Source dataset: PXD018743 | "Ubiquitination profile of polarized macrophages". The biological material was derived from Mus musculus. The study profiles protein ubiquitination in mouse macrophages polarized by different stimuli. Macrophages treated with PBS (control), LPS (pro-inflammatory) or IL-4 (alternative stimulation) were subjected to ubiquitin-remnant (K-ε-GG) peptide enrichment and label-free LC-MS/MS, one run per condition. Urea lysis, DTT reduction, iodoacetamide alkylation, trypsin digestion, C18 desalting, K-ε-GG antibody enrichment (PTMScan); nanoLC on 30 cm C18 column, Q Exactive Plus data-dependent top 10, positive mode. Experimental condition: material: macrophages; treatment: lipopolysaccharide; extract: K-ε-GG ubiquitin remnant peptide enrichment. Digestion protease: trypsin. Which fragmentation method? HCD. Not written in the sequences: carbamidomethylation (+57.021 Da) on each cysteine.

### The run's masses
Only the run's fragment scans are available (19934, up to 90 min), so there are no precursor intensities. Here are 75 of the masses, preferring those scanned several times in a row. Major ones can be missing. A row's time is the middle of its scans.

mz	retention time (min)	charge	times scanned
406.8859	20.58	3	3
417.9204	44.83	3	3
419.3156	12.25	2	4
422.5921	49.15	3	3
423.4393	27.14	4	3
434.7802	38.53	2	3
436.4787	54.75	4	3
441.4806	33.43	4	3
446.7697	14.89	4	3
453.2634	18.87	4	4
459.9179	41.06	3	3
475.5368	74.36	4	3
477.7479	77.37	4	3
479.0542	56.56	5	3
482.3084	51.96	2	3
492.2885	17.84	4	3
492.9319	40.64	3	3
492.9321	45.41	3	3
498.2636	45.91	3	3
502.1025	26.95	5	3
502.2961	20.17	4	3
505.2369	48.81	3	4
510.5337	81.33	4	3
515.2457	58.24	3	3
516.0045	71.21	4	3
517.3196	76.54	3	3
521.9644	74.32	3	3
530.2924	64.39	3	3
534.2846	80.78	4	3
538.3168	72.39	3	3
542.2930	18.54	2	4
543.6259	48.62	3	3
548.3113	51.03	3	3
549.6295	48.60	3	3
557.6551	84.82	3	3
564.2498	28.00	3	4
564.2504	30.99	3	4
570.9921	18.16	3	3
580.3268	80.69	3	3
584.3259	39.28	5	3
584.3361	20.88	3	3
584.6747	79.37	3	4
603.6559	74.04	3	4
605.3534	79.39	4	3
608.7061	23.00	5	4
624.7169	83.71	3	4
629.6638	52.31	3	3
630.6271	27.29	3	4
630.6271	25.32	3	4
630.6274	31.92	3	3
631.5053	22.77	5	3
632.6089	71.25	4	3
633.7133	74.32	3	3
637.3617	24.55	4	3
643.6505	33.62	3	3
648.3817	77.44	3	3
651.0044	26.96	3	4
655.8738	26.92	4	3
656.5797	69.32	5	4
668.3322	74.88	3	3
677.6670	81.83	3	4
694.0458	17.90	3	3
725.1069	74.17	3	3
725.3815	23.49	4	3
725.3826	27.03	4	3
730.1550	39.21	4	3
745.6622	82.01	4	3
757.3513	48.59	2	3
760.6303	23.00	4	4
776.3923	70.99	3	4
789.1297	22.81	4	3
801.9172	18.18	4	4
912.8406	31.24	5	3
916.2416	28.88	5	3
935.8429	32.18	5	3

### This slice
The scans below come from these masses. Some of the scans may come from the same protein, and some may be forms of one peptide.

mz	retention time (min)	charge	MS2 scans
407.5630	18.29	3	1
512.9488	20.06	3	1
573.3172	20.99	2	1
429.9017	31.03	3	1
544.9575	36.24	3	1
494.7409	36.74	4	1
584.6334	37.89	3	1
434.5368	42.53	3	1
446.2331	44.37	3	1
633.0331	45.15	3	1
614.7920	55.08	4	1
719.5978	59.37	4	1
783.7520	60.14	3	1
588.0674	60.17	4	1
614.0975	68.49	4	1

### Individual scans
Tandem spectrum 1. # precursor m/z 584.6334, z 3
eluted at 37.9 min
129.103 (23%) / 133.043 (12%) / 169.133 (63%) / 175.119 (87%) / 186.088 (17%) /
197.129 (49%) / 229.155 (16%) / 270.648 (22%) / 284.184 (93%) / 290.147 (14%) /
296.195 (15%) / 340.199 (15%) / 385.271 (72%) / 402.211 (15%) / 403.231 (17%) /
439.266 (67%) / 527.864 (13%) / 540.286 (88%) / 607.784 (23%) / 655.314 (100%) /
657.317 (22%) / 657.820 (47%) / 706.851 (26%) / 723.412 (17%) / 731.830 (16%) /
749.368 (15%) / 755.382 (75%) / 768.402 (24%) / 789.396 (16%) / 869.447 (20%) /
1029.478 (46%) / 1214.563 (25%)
Fragment annotation:
133.043 → immonium C(cam)
169.133 → internal PV-CO
175.119 → y1
186.088 → internal GQ
197.129 → internal PV
270.648 → y4++
290.147 → y2
296.195 → internal PVV
340.199 → b2
403.231 → y3
439.266 → b3
540.286 → y4
607.784 → y10++
655.314 → y5
657.317 → y11++
706.851 → y12++
723.412 → b6
755.382 → y13++
768.402 → y6
789.396 → b13++
869.447 → y7
1029.478 → y8
1214.563 → y10
Possible identities:
1. K(gg)PVVGQCTIDHLDR (99%)
Protein: Myoferlin (Myof, Q69ZN7)

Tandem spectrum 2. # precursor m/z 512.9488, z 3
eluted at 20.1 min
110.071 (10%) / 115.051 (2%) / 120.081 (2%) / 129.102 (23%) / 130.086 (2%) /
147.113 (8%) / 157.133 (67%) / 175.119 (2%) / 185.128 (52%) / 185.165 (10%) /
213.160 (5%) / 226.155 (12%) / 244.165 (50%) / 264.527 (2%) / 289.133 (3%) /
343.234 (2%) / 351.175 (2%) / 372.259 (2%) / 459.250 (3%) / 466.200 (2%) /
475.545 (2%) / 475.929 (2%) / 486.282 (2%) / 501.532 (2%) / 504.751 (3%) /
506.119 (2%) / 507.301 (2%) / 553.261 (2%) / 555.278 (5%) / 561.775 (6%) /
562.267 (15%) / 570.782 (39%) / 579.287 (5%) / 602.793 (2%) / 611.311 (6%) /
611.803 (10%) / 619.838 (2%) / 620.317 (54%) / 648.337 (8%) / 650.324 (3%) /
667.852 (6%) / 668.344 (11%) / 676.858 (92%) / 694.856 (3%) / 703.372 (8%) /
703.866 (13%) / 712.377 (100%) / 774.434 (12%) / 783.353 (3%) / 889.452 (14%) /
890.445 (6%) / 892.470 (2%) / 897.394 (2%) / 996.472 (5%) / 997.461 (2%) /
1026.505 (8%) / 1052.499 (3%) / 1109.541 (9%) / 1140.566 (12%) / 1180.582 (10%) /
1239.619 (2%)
Fragment annotation:
110.071 → immonium H
129.102 → y1-H2O
130.086 → y1-NH3
147.113 → y1
157.133 → a2
185.128 → b2
185.165 → internal IV-CO
213.160 → internal IV
226.155 → y2-H2O
244.165 → y2
289.133 → internal CK
351.175 → internal VNH
372.259 → y3
504.751 → y7-H2O++
561.775 → y8-H2O++
562.267 → y8-NH3++
570.782 → y8++
611.311 → y9-H2O++
611.803 → y9-NH3++
620.317 → y9++
667.852 → y10-H2O++
668.344 → y10-NH3++
676.858 → y10++
703.372 → y11-H2O++
703.866 → y11-NH3++
712.377 → y11++
774.434 → y5
889.452 → y6
1026.505 → y7
1140.566 → y8
1239.619 → y9
Possible identities:
1. IAIVNHDK(gg)CKPK (95%)
Protein: ATP-binding cassette sub-family E member 1 (Abce1, P61222)

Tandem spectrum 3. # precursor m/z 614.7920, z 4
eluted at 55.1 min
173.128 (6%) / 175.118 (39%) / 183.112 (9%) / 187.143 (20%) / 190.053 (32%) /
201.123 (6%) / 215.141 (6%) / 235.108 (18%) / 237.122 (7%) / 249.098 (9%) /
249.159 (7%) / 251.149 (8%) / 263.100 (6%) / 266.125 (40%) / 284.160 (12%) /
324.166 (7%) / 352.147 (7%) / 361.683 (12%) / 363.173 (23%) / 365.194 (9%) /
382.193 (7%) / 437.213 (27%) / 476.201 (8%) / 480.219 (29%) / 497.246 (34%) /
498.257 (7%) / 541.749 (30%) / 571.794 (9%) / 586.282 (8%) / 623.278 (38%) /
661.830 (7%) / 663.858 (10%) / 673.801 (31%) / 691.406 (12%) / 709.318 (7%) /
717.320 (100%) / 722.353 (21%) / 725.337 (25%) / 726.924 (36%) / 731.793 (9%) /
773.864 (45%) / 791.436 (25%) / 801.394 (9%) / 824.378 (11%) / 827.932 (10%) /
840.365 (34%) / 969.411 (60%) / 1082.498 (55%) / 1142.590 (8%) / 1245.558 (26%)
Fragment annotation:
173.128 → internal LS-CO
175.118 → y1
183.112 → internal LS-H2O
201.123 → internal LS
235.108 → internal FD-CO
249.098 → b2-NH3
263.100 → internal FD
266.125 → b2
352.147 → internal STY
361.683 → b5++
363.173 → y5++
365.194 → b3
437.213 → y3
476.201 → y7-H2O++
480.219 → b4
541.749 → y8++
623.278 → y9++
673.801 → y10++
717.320 → y11++
722.353 → b5
725.337 → y5
773.864 → y12++
824.378 → y13++
840.365 → y6
969.411 → y7
1082.498 → y8
1245.558 → y9
Possible identities:
1. HQVDK(gg)STLSTYLEDCKFDR (99%)
Protein: COMM domain-containing protein 3 (Commd3, Q63829)

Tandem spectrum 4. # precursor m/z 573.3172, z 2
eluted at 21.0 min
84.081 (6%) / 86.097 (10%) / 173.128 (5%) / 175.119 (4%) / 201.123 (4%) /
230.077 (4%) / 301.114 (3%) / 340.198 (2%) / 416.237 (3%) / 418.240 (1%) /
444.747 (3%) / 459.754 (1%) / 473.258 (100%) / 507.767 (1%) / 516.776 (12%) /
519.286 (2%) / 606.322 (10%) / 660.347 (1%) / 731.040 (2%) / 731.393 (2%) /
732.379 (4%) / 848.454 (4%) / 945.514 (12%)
Fragment annotation:
86.097 → immonium L/I
173.128 → a2
175.119 → y1
201.123 → b2
340.198 → internal PK(gg)
418.240 → y4
473.258 → y8++
507.767 → y9-H2O++
516.776 → y9++
519.286 → y5
606.322 → y6
848.454 → y7
945.514 → y8
Possible identities:
1. ISPK(gg)STGSVR (99%)
Protein: ATP-binding cassette sub-family E member 1 (Abce1, P61222)

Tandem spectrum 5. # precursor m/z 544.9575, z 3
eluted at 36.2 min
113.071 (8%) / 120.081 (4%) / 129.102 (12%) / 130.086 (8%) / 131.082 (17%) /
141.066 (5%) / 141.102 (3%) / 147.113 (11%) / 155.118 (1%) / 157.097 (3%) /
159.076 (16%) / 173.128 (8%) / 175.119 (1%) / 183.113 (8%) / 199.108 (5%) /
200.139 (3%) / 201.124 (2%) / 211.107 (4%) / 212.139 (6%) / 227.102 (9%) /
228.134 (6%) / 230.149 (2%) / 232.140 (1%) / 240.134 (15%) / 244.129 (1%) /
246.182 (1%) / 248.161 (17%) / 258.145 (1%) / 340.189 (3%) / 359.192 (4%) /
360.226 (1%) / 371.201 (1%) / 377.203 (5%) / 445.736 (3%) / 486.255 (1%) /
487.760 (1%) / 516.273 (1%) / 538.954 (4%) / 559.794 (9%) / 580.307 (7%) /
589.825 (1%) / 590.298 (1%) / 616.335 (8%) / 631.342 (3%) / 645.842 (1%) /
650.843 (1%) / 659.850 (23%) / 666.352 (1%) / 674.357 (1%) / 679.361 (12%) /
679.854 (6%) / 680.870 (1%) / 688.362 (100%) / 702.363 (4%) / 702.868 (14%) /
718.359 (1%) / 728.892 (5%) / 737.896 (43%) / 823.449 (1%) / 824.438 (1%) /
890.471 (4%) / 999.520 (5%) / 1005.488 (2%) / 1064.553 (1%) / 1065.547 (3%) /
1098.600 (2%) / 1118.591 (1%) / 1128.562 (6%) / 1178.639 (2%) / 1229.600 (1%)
Fragment annotation:
129.102 → y1-H2O
130.086 → y1-NH3
131.082 → a2
141.066 → b2-H2O
147.113 → y1
157.097 → internal VG
159.076 → b2
173.128 → internal TV-CO
183.113 → internal TV-H2O
201.124 → internal TV
230.149 → a3
240.134 → b3-H2O
244.129 → internal VGS
248.161 → y2
258.145 → b3
359.192 → y3-H2O
377.203 → y3
445.736 → y6++
538.954 → precursor-H2O+++
559.794 → y8++
616.335 → y9++
650.843 → y10-H2O++
659.850 → y10++
679.361 → y11-H2O++
679.854 → y11-NH3++
688.362 → y11++
728.892 → y12-H2O++
737.896 → y12++
890.471 → y6
1005.488 → y7
Possible identities:
1. GTVGSILDRK(gg)DETK (99%)
Protein: ATP-binding cassette sub-family E member 1 (Abce1, P61222)

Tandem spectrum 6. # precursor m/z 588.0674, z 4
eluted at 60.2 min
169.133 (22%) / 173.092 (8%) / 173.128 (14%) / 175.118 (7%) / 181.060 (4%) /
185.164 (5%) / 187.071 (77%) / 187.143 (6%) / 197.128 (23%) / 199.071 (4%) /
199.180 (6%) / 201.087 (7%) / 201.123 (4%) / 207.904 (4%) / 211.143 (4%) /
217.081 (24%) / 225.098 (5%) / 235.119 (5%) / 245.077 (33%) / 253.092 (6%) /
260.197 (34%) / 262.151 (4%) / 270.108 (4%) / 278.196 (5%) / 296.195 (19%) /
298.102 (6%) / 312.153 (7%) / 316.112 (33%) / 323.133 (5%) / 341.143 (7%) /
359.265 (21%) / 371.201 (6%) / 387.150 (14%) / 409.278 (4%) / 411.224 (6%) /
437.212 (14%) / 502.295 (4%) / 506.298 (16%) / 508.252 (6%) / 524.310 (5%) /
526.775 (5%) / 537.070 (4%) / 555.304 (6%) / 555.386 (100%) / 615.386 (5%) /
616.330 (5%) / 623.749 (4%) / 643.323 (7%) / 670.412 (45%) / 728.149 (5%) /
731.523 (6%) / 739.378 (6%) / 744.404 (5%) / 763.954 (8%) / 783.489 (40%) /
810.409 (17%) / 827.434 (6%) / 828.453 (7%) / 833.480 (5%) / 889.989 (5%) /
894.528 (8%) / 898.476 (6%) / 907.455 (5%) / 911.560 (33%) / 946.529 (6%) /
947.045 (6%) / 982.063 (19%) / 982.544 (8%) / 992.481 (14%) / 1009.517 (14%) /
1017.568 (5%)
Fragment annotation:
169.133 → internal PV-CO
173.092 → internal EA-CO
187.071 → b2
197.128 → internal PV
201.087 → internal EA
217.081 → internal DE-CO
225.098 → internal DH-CO
235.119 → internal HP
245.077 → internal DE
253.092 → internal DH
260.197 → y2
278.196 → y5++
296.195 → internal PVV
298.102 → b3-H2O
312.153 → internal DPV
316.112 → b3
359.265 → y3
371.201 → internal K(gg)Q
387.150 → b4
409.278 → internal PVVL
411.224 → internal DPVV
437.212 → internal ALDH
555.386 → y5
670.412 → y6
744.404 → internal PYLK(gg)Q
763.954 → y12++
783.489 → y7
889.989 → y14++
894.528 → y8-NH3
911.560 → y8
946.529 → y15++
982.063 → y16++
1017.568 → y17++
Possible identities:
1. ADEAALDHPYLK(gg)QIDPVVLK (99%)
Protein: COMM domain-containing protein 3 (Commd3, Q63829)

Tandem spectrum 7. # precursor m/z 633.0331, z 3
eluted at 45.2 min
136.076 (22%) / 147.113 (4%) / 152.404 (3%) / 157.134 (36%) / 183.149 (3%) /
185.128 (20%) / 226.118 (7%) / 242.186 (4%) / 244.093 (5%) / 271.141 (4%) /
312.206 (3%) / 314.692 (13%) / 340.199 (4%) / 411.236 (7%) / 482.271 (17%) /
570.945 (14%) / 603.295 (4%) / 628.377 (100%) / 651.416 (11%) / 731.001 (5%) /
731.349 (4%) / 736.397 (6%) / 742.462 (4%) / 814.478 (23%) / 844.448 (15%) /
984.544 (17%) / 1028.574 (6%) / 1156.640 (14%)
Fragment annotation:
136.076 → immonium Y
147.113 → y1
157.134 → a2
185.128 → b2
226.118 → internal PQ
242.186 → internal IK
244.093 → internal DQ
314.692 → y5++
340.199 → internal PK(gg)
411.236 → internal PK(gg)A
482.271 → internal PK(gg)AA
628.377 → y5
651.416 → b6
736.397 → y12++
814.478 → b7
984.544 → y8
1028.574 → b9
1156.640 → b10
Possible identities:
1. AIIKPQYVDQIPK(gg)AAK (99%)
Protein: ATP-binding cassette sub-family E member 1 (Abce1, P61222)

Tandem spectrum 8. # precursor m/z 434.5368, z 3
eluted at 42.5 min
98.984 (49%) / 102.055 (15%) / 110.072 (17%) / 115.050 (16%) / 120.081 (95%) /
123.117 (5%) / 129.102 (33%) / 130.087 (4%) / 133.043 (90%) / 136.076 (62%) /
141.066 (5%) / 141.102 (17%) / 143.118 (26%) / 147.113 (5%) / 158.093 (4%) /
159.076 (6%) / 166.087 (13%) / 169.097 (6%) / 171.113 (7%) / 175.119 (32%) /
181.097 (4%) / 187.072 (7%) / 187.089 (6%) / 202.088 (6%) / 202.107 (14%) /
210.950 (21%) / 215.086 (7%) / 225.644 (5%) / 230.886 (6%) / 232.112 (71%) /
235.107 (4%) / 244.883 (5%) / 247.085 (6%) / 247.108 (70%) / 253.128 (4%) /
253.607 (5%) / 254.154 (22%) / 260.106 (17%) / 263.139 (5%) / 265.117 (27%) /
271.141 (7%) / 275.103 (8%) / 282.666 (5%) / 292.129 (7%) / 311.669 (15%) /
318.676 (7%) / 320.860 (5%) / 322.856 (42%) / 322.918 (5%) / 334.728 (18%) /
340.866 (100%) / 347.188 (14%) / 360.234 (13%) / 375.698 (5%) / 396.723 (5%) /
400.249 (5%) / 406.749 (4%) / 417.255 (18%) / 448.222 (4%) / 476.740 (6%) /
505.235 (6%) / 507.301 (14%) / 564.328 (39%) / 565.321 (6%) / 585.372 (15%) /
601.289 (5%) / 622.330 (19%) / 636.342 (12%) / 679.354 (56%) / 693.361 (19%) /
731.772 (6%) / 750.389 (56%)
Fragment annotation:
102.055 → a1
120.081 → immonium F
133.043 → immonium C(cam)
136.076 → immonium Y
158.093 → y1-NH3
175.119 → y1
265.117 → a2
275.103 → b2-H2O
282.666 → y3++
375.698 → y5++
417.255 → y2
564.328 → y3
679.354 → y4
750.389 → y5
Possible identities:
1. EYCVADFK(gg)R (75%)
Protein: Threonylcarbamoyladenosine tRNA methylthiotransferase (Cdkal1, Q91WE6), if the peptide is right

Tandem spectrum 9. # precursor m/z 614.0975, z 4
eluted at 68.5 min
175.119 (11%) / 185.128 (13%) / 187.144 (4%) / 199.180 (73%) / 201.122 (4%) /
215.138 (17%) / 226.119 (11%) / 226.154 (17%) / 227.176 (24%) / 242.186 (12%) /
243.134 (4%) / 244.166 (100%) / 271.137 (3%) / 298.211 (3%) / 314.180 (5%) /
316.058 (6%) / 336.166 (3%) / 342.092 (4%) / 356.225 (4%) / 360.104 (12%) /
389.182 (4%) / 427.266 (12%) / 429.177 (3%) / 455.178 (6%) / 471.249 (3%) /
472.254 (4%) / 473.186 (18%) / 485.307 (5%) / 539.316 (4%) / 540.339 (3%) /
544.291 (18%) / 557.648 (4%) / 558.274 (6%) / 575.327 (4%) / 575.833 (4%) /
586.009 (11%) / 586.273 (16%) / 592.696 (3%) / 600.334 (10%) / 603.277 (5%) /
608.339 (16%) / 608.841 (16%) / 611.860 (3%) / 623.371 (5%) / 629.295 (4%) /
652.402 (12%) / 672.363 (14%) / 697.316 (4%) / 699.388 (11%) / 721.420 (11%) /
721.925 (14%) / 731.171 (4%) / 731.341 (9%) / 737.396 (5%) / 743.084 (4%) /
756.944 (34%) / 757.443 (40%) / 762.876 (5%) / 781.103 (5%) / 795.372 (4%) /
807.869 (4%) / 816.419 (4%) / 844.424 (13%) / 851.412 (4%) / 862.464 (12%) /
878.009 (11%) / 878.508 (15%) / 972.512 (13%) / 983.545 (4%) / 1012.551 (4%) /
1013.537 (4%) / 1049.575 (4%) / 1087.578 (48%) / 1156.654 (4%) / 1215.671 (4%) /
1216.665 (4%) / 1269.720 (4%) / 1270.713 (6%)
Fragment annotation:
185.128 → internal AI
199.180 → a2
215.138 → internal LE-CO
226.119 → internal PQ
226.154 → y2-H2O
227.176 → b2
242.186 → internal IK
243.134 → internal LE
244.166 → y2
298.211 → internal AII
314.180 → internal K(gg)A
342.092 → internal EDD-H2O
360.104 → internal EDD
389.182 → internal PQY
427.266 → internal LK(gg)A
471.249 → b4
473.186 → internal LEDD
485.307 → y4
544.291 → y9++
558.274 → a5
586.273 → b5
600.334 → y5
603.277 → internal PQYVD
608.339 → y10++
608.841 → y10++ iso1
623.371 → y15+++
721.420 → y12++
721.925 → y12++ iso1
756.944 → y13++
757.443 → y13++ iso1
862.464 → y7
878.009 → y14++
878.508 → y14++ iso1
972.512 → y8-H2O
983.545 → y16-NH3++
1049.575 → y17++
1087.578 → y9
1215.671 → y10
1216.665 → y10 iso1
Possible identities:
1. ILEDDLK(gg)AIIKPQYVDQIPK (99%)
Protein: ATP-binding cassette sub-family E member 1 (Abce1, P61222)

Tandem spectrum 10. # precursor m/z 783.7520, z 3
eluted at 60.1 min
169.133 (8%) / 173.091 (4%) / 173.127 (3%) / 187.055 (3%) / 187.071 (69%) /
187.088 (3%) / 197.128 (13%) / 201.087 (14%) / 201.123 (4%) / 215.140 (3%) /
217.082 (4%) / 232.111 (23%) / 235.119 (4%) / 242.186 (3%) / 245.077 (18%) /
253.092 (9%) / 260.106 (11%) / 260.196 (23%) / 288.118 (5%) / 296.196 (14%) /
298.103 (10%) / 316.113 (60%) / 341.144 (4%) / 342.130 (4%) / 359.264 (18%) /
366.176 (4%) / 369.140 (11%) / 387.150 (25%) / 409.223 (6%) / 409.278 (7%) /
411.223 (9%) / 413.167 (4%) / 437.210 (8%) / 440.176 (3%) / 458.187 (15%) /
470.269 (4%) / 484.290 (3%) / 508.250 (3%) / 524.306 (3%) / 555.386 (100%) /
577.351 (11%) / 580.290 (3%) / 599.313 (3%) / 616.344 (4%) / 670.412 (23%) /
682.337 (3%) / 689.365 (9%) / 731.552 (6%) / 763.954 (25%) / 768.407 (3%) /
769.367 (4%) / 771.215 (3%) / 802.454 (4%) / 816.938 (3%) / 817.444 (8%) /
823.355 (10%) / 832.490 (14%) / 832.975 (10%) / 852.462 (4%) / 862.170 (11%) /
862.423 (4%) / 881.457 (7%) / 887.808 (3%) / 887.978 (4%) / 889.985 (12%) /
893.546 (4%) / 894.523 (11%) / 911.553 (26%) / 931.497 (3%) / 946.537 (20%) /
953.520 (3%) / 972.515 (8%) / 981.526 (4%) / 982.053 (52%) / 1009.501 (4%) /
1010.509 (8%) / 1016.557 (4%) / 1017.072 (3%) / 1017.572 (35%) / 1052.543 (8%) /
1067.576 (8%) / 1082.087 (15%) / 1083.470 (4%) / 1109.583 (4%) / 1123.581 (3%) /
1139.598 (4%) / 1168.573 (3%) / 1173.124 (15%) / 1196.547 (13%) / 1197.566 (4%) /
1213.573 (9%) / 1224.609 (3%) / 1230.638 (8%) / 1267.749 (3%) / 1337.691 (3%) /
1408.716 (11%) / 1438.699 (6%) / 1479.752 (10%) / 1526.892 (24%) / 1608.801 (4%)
Same neutral mass as scan 6, at another charge and at about the same time. Recurring here: scan 6's y5, y6, y8, y12++, y14++, y15++, y16++ and y17++.
Fragment annotation:
169.133 → internal PV-CO
173.091 → internal EA-CO
187.071 → b2
197.128 → internal PV
201.087 → internal EA
217.082 → internal DE-CO
235.119 → internal HP
242.186 → y2-H2O
245.077 → internal DE
253.092 → internal DH
260.196 → y2
288.118 → a3
296.196 → internal PVV
298.103 → b3-H2O
316.113 → b3
359.264 → y3
366.176 → internal LDH
369.140 → b4-H2O
387.150 → b4
409.278 → internal PVVL
411.223 → internal DPVV
437.210 → internal ALDH
440.176 → b5-H2O
458.187 → b5
484.290 → internal LK(gg)Q
555.386 → y5
577.351 → y9++
599.313 → internal K(gg)QID
616.344 → internal PYLK(gg)
670.412 → y6
763.954 → y12++
823.355 → b8
889.985 → y14++
893.546 → y8-H2O
894.523 → y8-NH3
911.553 → y8
946.537 → y15++
982.053 → y16++
1017.572 → y17++
1082.087 → y18++
1083.470 → b10
1139.598 → y19++
1196.547 → b11
1438.699 → b12
1526.892 → y12
Possible identities:
1. ADEAALDHPYLK(gg)QIDPVVLK (99%)
Protein: COMM domain-containing protein 3 (Commd3, Q63829)

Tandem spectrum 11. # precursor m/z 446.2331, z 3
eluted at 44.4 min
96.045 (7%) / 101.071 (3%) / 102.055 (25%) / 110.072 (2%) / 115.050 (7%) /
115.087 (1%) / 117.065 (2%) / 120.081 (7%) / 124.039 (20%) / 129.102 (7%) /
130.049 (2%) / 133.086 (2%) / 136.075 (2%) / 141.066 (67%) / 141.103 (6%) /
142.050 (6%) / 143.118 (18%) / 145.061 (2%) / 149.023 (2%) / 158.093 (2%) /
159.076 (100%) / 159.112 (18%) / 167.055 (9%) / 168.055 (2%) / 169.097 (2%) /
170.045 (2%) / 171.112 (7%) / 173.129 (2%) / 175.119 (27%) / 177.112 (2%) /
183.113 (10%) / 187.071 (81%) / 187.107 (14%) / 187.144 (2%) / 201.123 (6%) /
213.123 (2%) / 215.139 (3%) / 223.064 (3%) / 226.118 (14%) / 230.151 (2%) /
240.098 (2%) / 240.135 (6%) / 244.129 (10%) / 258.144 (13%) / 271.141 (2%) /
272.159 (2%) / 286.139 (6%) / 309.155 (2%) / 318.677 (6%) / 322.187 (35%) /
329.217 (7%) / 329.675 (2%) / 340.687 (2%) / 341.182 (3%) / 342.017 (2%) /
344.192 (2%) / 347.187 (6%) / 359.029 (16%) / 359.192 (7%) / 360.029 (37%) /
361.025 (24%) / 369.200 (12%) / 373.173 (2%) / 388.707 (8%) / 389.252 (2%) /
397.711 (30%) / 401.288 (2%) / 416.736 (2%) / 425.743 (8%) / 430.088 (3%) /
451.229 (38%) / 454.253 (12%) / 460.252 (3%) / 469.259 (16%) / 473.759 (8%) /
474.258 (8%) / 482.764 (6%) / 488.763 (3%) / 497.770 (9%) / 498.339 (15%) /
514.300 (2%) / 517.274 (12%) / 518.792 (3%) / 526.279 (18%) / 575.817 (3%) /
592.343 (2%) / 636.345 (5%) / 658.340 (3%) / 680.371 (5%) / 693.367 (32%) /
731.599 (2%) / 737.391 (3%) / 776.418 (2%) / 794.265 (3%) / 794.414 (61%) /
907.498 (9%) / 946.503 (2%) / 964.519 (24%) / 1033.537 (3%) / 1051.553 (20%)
Fragment annotation:
102.055 → immonium E
117.065 → internal SG-CO
120.081 → immonium F
143.118 → internal GL-CO
145.061 → internal SG
158.093 → y1-NH3
159.076 → a2
159.112 → internal VS-CO
169.097 → internal VS-H2O
171.112 → internal GL
175.119 → y1
187.071 → b2
187.107 → internal VS
187.144 → internal LT-CO
215.139 → internal LT
226.118 → y3++
244.129 → internal VSG
258.144 → a3
272.159 → internal GLT
286.139 → b3
322.187 → y2
344.192 → internal TK(gg)
347.187 → y4++
359.192 → internal SGLT
373.173 → b4
388.707 → y5-H2O++
397.711 → y5++
451.229 → y3
454.253 → y6++
473.759 → y7-H2O++
474.258 → y7-H2O++ iso1
482.764 → y7++
514.300 → internal GLTK(gg)
517.274 → y8-H2O++
526.279 → y8++
575.817 → y9++
693.367 → y4
794.414 → y5
907.498 → y6
946.503 → y7-H2O
964.519 → y7
1033.537 → y8-H2O
1051.553 → y8
Possible identities:
1. GEVSGLTK(gg)EFR (99%)
Protein: Threonylcarbamoyladenosine tRNA methylthiotransferase (Cdkal1, Q91WE6)

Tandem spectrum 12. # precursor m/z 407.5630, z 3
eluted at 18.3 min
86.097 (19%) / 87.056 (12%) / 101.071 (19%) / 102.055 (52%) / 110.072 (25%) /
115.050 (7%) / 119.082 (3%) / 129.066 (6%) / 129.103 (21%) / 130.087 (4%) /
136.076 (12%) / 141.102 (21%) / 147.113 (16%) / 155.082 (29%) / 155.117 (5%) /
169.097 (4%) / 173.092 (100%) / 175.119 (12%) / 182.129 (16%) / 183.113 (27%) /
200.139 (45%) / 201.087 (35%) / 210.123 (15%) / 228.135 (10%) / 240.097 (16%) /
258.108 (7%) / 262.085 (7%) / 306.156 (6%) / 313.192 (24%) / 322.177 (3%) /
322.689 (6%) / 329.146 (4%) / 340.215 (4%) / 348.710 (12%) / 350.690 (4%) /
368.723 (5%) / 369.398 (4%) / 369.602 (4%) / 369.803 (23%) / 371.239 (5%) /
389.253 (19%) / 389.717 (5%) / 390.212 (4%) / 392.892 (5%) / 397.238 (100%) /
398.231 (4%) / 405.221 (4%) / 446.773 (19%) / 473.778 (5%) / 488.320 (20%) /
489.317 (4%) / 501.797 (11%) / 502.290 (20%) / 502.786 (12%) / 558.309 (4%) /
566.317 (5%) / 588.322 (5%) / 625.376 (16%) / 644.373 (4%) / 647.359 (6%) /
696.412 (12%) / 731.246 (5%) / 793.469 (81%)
Fragment annotation:
101.071 → immonium Q
102.055 → immonium E
110.072 → immonium H
129.103 → y1-H2O
130.087 → y1-NH3
141.102 → internal PA-CO
147.113 → y1
169.097 → internal PA
173.092 → a2
200.139 → internal QV-CO
201.087 → b2
228.135 → internal QV
240.097 → internal EQ-H2O
258.108 → internal EQ
306.156 → internal PAH
313.192 → y4++
329.146 → b3
348.710 → y5++
371.239 → y2-H2O
389.253 → y2
397.238 → y6++
446.773 → y7++
488.320 → y3
502.290 → y8-NH3++
566.317 → y9-H2O++
625.376 → y4
647.359 → internal PAHVK(gg)
696.412 → y5
793.469 → y6
Possible identities:
1. AEQVPAHVK(gg)K (99%)
Protein: Threonylcarbamoyladenosine tRNA methylthiotransferase (Cdkal1, Q91WE6)

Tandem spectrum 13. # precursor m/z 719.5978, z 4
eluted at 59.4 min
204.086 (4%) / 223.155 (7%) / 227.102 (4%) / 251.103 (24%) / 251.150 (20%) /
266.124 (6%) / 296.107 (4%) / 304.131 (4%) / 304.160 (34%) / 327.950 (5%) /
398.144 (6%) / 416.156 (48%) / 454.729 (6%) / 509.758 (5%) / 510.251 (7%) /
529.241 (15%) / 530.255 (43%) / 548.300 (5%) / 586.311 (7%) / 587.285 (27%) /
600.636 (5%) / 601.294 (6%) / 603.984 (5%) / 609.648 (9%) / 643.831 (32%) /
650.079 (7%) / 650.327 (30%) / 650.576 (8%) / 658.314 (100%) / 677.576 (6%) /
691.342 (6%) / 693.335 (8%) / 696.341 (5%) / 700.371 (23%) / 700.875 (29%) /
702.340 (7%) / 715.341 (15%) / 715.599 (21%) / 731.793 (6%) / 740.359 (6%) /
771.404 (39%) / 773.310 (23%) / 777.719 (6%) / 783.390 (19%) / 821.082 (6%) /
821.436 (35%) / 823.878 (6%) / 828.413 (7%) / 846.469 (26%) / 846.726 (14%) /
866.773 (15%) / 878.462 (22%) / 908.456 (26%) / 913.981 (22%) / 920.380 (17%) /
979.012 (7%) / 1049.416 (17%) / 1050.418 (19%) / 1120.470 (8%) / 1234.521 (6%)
Fragment annotation:
223.155 → internal HL-CO
227.102 → internal PE
251.103 → a2
251.150 → internal HL
266.124 → internal HQ
304.160 → y2
398.144 → b3-H2O
416.156 → b3
454.729 → y8++
509.758 → y9-H2O++
510.251 → y9-NH3++
529.241 → b4
530.255 → y4
587.285 → y10++
601.294 → y5
609.648 → y15+++
643.831 → y11++
650.079 → y21++++
658.314 → y6
700.371 → y12++
700.875 → y12++ iso1
702.340 → b16+++
715.341 → precursor-NH3++++
771.404 → y7
773.310 → b6
821.436 → y13++
878.462 → y14++
908.456 → y8
913.981 → y15++
920.380 → b7
1049.416 → b8
1050.418 → b8 iso1
1120.470 → b9
1234.521 → b10
Possible identities:
1. DYHLDEFEANK(gg)ILHQHLGAPEER (99%)
Protein: Myoferlin (Myof, Q69ZN7)

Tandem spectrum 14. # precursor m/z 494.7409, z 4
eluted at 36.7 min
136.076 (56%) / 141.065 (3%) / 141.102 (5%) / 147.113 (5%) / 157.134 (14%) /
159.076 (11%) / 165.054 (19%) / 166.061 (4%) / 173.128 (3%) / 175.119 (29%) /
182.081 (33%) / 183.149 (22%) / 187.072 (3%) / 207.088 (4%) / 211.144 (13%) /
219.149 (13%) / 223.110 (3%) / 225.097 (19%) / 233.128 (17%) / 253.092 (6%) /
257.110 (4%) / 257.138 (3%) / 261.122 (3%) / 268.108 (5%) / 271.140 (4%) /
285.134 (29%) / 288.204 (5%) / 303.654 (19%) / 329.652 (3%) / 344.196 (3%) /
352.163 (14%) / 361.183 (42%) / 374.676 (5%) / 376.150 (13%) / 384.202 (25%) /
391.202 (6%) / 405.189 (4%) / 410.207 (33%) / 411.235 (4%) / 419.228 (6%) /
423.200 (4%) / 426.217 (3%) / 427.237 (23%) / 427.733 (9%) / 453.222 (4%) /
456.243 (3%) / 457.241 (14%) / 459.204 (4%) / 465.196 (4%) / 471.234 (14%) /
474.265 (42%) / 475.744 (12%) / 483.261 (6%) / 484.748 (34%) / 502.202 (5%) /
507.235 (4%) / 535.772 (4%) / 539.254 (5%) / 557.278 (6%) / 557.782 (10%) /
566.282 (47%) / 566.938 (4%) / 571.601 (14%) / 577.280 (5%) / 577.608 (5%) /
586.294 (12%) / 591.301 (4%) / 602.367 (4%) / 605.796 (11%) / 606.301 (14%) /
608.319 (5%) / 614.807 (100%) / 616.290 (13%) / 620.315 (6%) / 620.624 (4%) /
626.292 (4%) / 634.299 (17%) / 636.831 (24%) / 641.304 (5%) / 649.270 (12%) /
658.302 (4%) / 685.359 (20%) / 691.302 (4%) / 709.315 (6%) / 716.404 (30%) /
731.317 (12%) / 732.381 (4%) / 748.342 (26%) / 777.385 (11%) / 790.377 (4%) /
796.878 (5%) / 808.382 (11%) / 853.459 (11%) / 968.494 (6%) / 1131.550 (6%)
Fragment annotation:
136.076 → immonium Y
159.076 → internal GE-CO
175.119 → y1
187.072 → internal GE
207.088 → internal HS-H2O
219.149 → a2
225.097 → internal HS
233.128 → internal PY-CO
253.092 → internal DH
257.138 → internal FH-CO
261.122 → internal PY
285.134 → internal FH
361.183 → y3
374.676 → b6++
376.150 → internal PYD
384.202 → b3
410.207 → y9+++
423.200 → b7++
427.237 → y6++
453.222 → b4-H2O
457.241 → y4-NH3
471.234 → b4
474.265 → y4
475.744 → y7-H2O++
484.748 → y7++
502.202 → internal HSYN
539.254 → b12+++
557.278 → y8-H2O++
566.282 → y8++
577.280 → y13+++
605.796 → y9-H2O++
606.301 → y9-NH3++
614.807 → y9++
616.290 → b5-H2O
626.292 → y14+++
634.299 → b5
716.404 → y5
731.317 → b6-NH3
748.342 → b6
796.878 → y12++
808.382 → b12++
853.459 → y6
968.494 → y7
1131.550 → y8
Possible identities:
1. VFHSYNPYDHK(gg)IGER (99%)
Protein: Threonylcarbamoyladenosine tRNA methylthiotransferase (Cdkal1, Q91WE6)

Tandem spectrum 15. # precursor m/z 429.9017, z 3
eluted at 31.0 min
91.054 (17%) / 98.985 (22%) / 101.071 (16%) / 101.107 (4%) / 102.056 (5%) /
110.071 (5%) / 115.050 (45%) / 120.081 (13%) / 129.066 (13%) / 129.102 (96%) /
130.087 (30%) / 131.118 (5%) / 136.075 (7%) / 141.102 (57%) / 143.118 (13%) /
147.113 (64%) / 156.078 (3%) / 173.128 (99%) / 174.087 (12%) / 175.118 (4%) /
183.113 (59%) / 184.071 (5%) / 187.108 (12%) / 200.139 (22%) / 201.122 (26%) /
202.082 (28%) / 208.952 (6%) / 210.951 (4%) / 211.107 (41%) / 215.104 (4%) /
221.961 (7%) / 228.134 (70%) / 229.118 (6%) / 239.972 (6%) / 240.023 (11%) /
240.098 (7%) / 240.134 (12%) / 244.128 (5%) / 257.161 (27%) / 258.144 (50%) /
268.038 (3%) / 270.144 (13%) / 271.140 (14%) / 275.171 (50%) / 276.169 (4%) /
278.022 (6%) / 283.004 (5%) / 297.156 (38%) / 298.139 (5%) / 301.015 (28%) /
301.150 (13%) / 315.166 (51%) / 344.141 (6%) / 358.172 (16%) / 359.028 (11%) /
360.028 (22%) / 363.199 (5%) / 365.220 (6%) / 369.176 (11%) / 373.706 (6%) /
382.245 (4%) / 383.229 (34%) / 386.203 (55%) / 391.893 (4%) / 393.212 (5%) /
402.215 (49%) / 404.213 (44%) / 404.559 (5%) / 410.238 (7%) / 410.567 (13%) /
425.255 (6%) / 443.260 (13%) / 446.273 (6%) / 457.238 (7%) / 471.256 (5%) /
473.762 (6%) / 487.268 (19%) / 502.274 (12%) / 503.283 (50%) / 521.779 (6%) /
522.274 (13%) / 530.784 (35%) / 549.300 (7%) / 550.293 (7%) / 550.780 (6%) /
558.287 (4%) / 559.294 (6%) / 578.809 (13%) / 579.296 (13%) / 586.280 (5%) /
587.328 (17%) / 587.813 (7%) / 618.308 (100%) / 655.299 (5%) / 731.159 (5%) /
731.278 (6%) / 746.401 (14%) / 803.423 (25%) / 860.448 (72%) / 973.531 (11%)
Fragment annotation:
101.071 → immonium Q
101.107 → immonium K
102.056 → immonium E
129.102 → y1-H2O
130.087 → y1-NH3
147.113 → y1
173.128 → internal SI-CO
174.087 → internal NS-CO
183.113 → internal SI-H2O
184.071 → internal NS-H2O
187.108 → internal DV-CO
200.139 → a2
201.122 → internal SI
202.082 → internal NS
211.107 → b2-NH3
215.104 → internal DV
228.134 → b2
229.118 → internal VE
257.161 → y2-H2O
258.144 → y2-NH3
275.171 → y2
297.156 → b3-H2O
298.139 → b3-NH3
315.166 → b3
358.172 → internal K(gg)D
386.203 → y3-H2O
393.212 → b6++
404.213 → y3
410.238 → b4-H2O
443.260 → internal SIK(gg)
457.238 → internal K(gg)DV
471.256 → internal IK(gg)D
487.268 → y7++
503.283 → y4
521.779 → y8-H2O++
522.274 → y8-NH3++
530.784 → y8++
558.287 → internal SIK(gg)D
579.296 → y9-NH3++
586.280 → internal K(gg)DVE
618.308 → y5
860.448 → y6
973.531 → y7
Possible identities:
1. LNSIK(gg)DVEQK (99%)
Protein: ATP-binding cassette sub-family E member 1 (Abce1, P61222)

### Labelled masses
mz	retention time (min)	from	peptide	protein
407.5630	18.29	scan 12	AEQVPAHVK(gg)K	Cdkal1
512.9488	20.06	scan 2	IAIVNHDK(gg)CKPK	Abce1
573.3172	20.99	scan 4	ISPK(gg)STGSVR	Abce1
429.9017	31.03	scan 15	LNSIK(gg)DVEQK	Abce1
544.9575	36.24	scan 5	GTVGSILDRK(gg)DETK	Abce1
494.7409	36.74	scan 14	VFHSYNPYDHK(gg)IGER	Cdkal1
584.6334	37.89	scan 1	K(gg)PVVGQCTIDHLDR	Myof
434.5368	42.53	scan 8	EYCVADFK(gg)R (uncertain)	Cdkal1, if the peptide is right
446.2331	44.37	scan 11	GEVSGLTK(gg)EFR	Cdkal1
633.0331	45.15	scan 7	AIIKPQYVDQIPK(gg)AAK	Abce1
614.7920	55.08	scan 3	HQVDK(gg)STLSTYLEDCKFDR	Commd3
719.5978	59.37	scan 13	DYHLDEFEANK(gg)ILHQHLGAPEER	Myof
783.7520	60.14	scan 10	ADEAALDHPYLK(gg)QIDPVVLK	Commd3
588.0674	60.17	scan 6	ADEAALDHPYLK(gg)QIDPVVLK	Commd3
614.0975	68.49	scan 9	ILEDDLK(gg)AIIKPQYVDQIPK	Abce1

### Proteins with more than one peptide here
- Scans 1 and 13: 2 peptides of Myoferlin (Myof, Q69ZN7). These scans cover residues 1373-1386 and 1691-1713 of its 2048 residues.
- Scans 2, 4, 5, 7, 9 and 15: 6 peptides of ATP-binding cassette sub-family E member 1 (Abce1, P61222). These scans cover residues 8-19, 159-195, 416-425 and 580-589 of its 599 residues.
- Scans 3, 6 and 10: 2 peptides of COMM domain-containing protein 3 (Commd3, Q63829). These scans cover residues 41-60 and 76-94 of its 195 residues.
- Scans 11, 12 and 14: 3 peptides of Threonylcarbamoyladenosine tRNA methylthiotransferase (Cdkal1, Q91WE6). These scans cover residues 404-413, 422-436 and 508-518 of its 578 residues. Scan 8 may belong here too.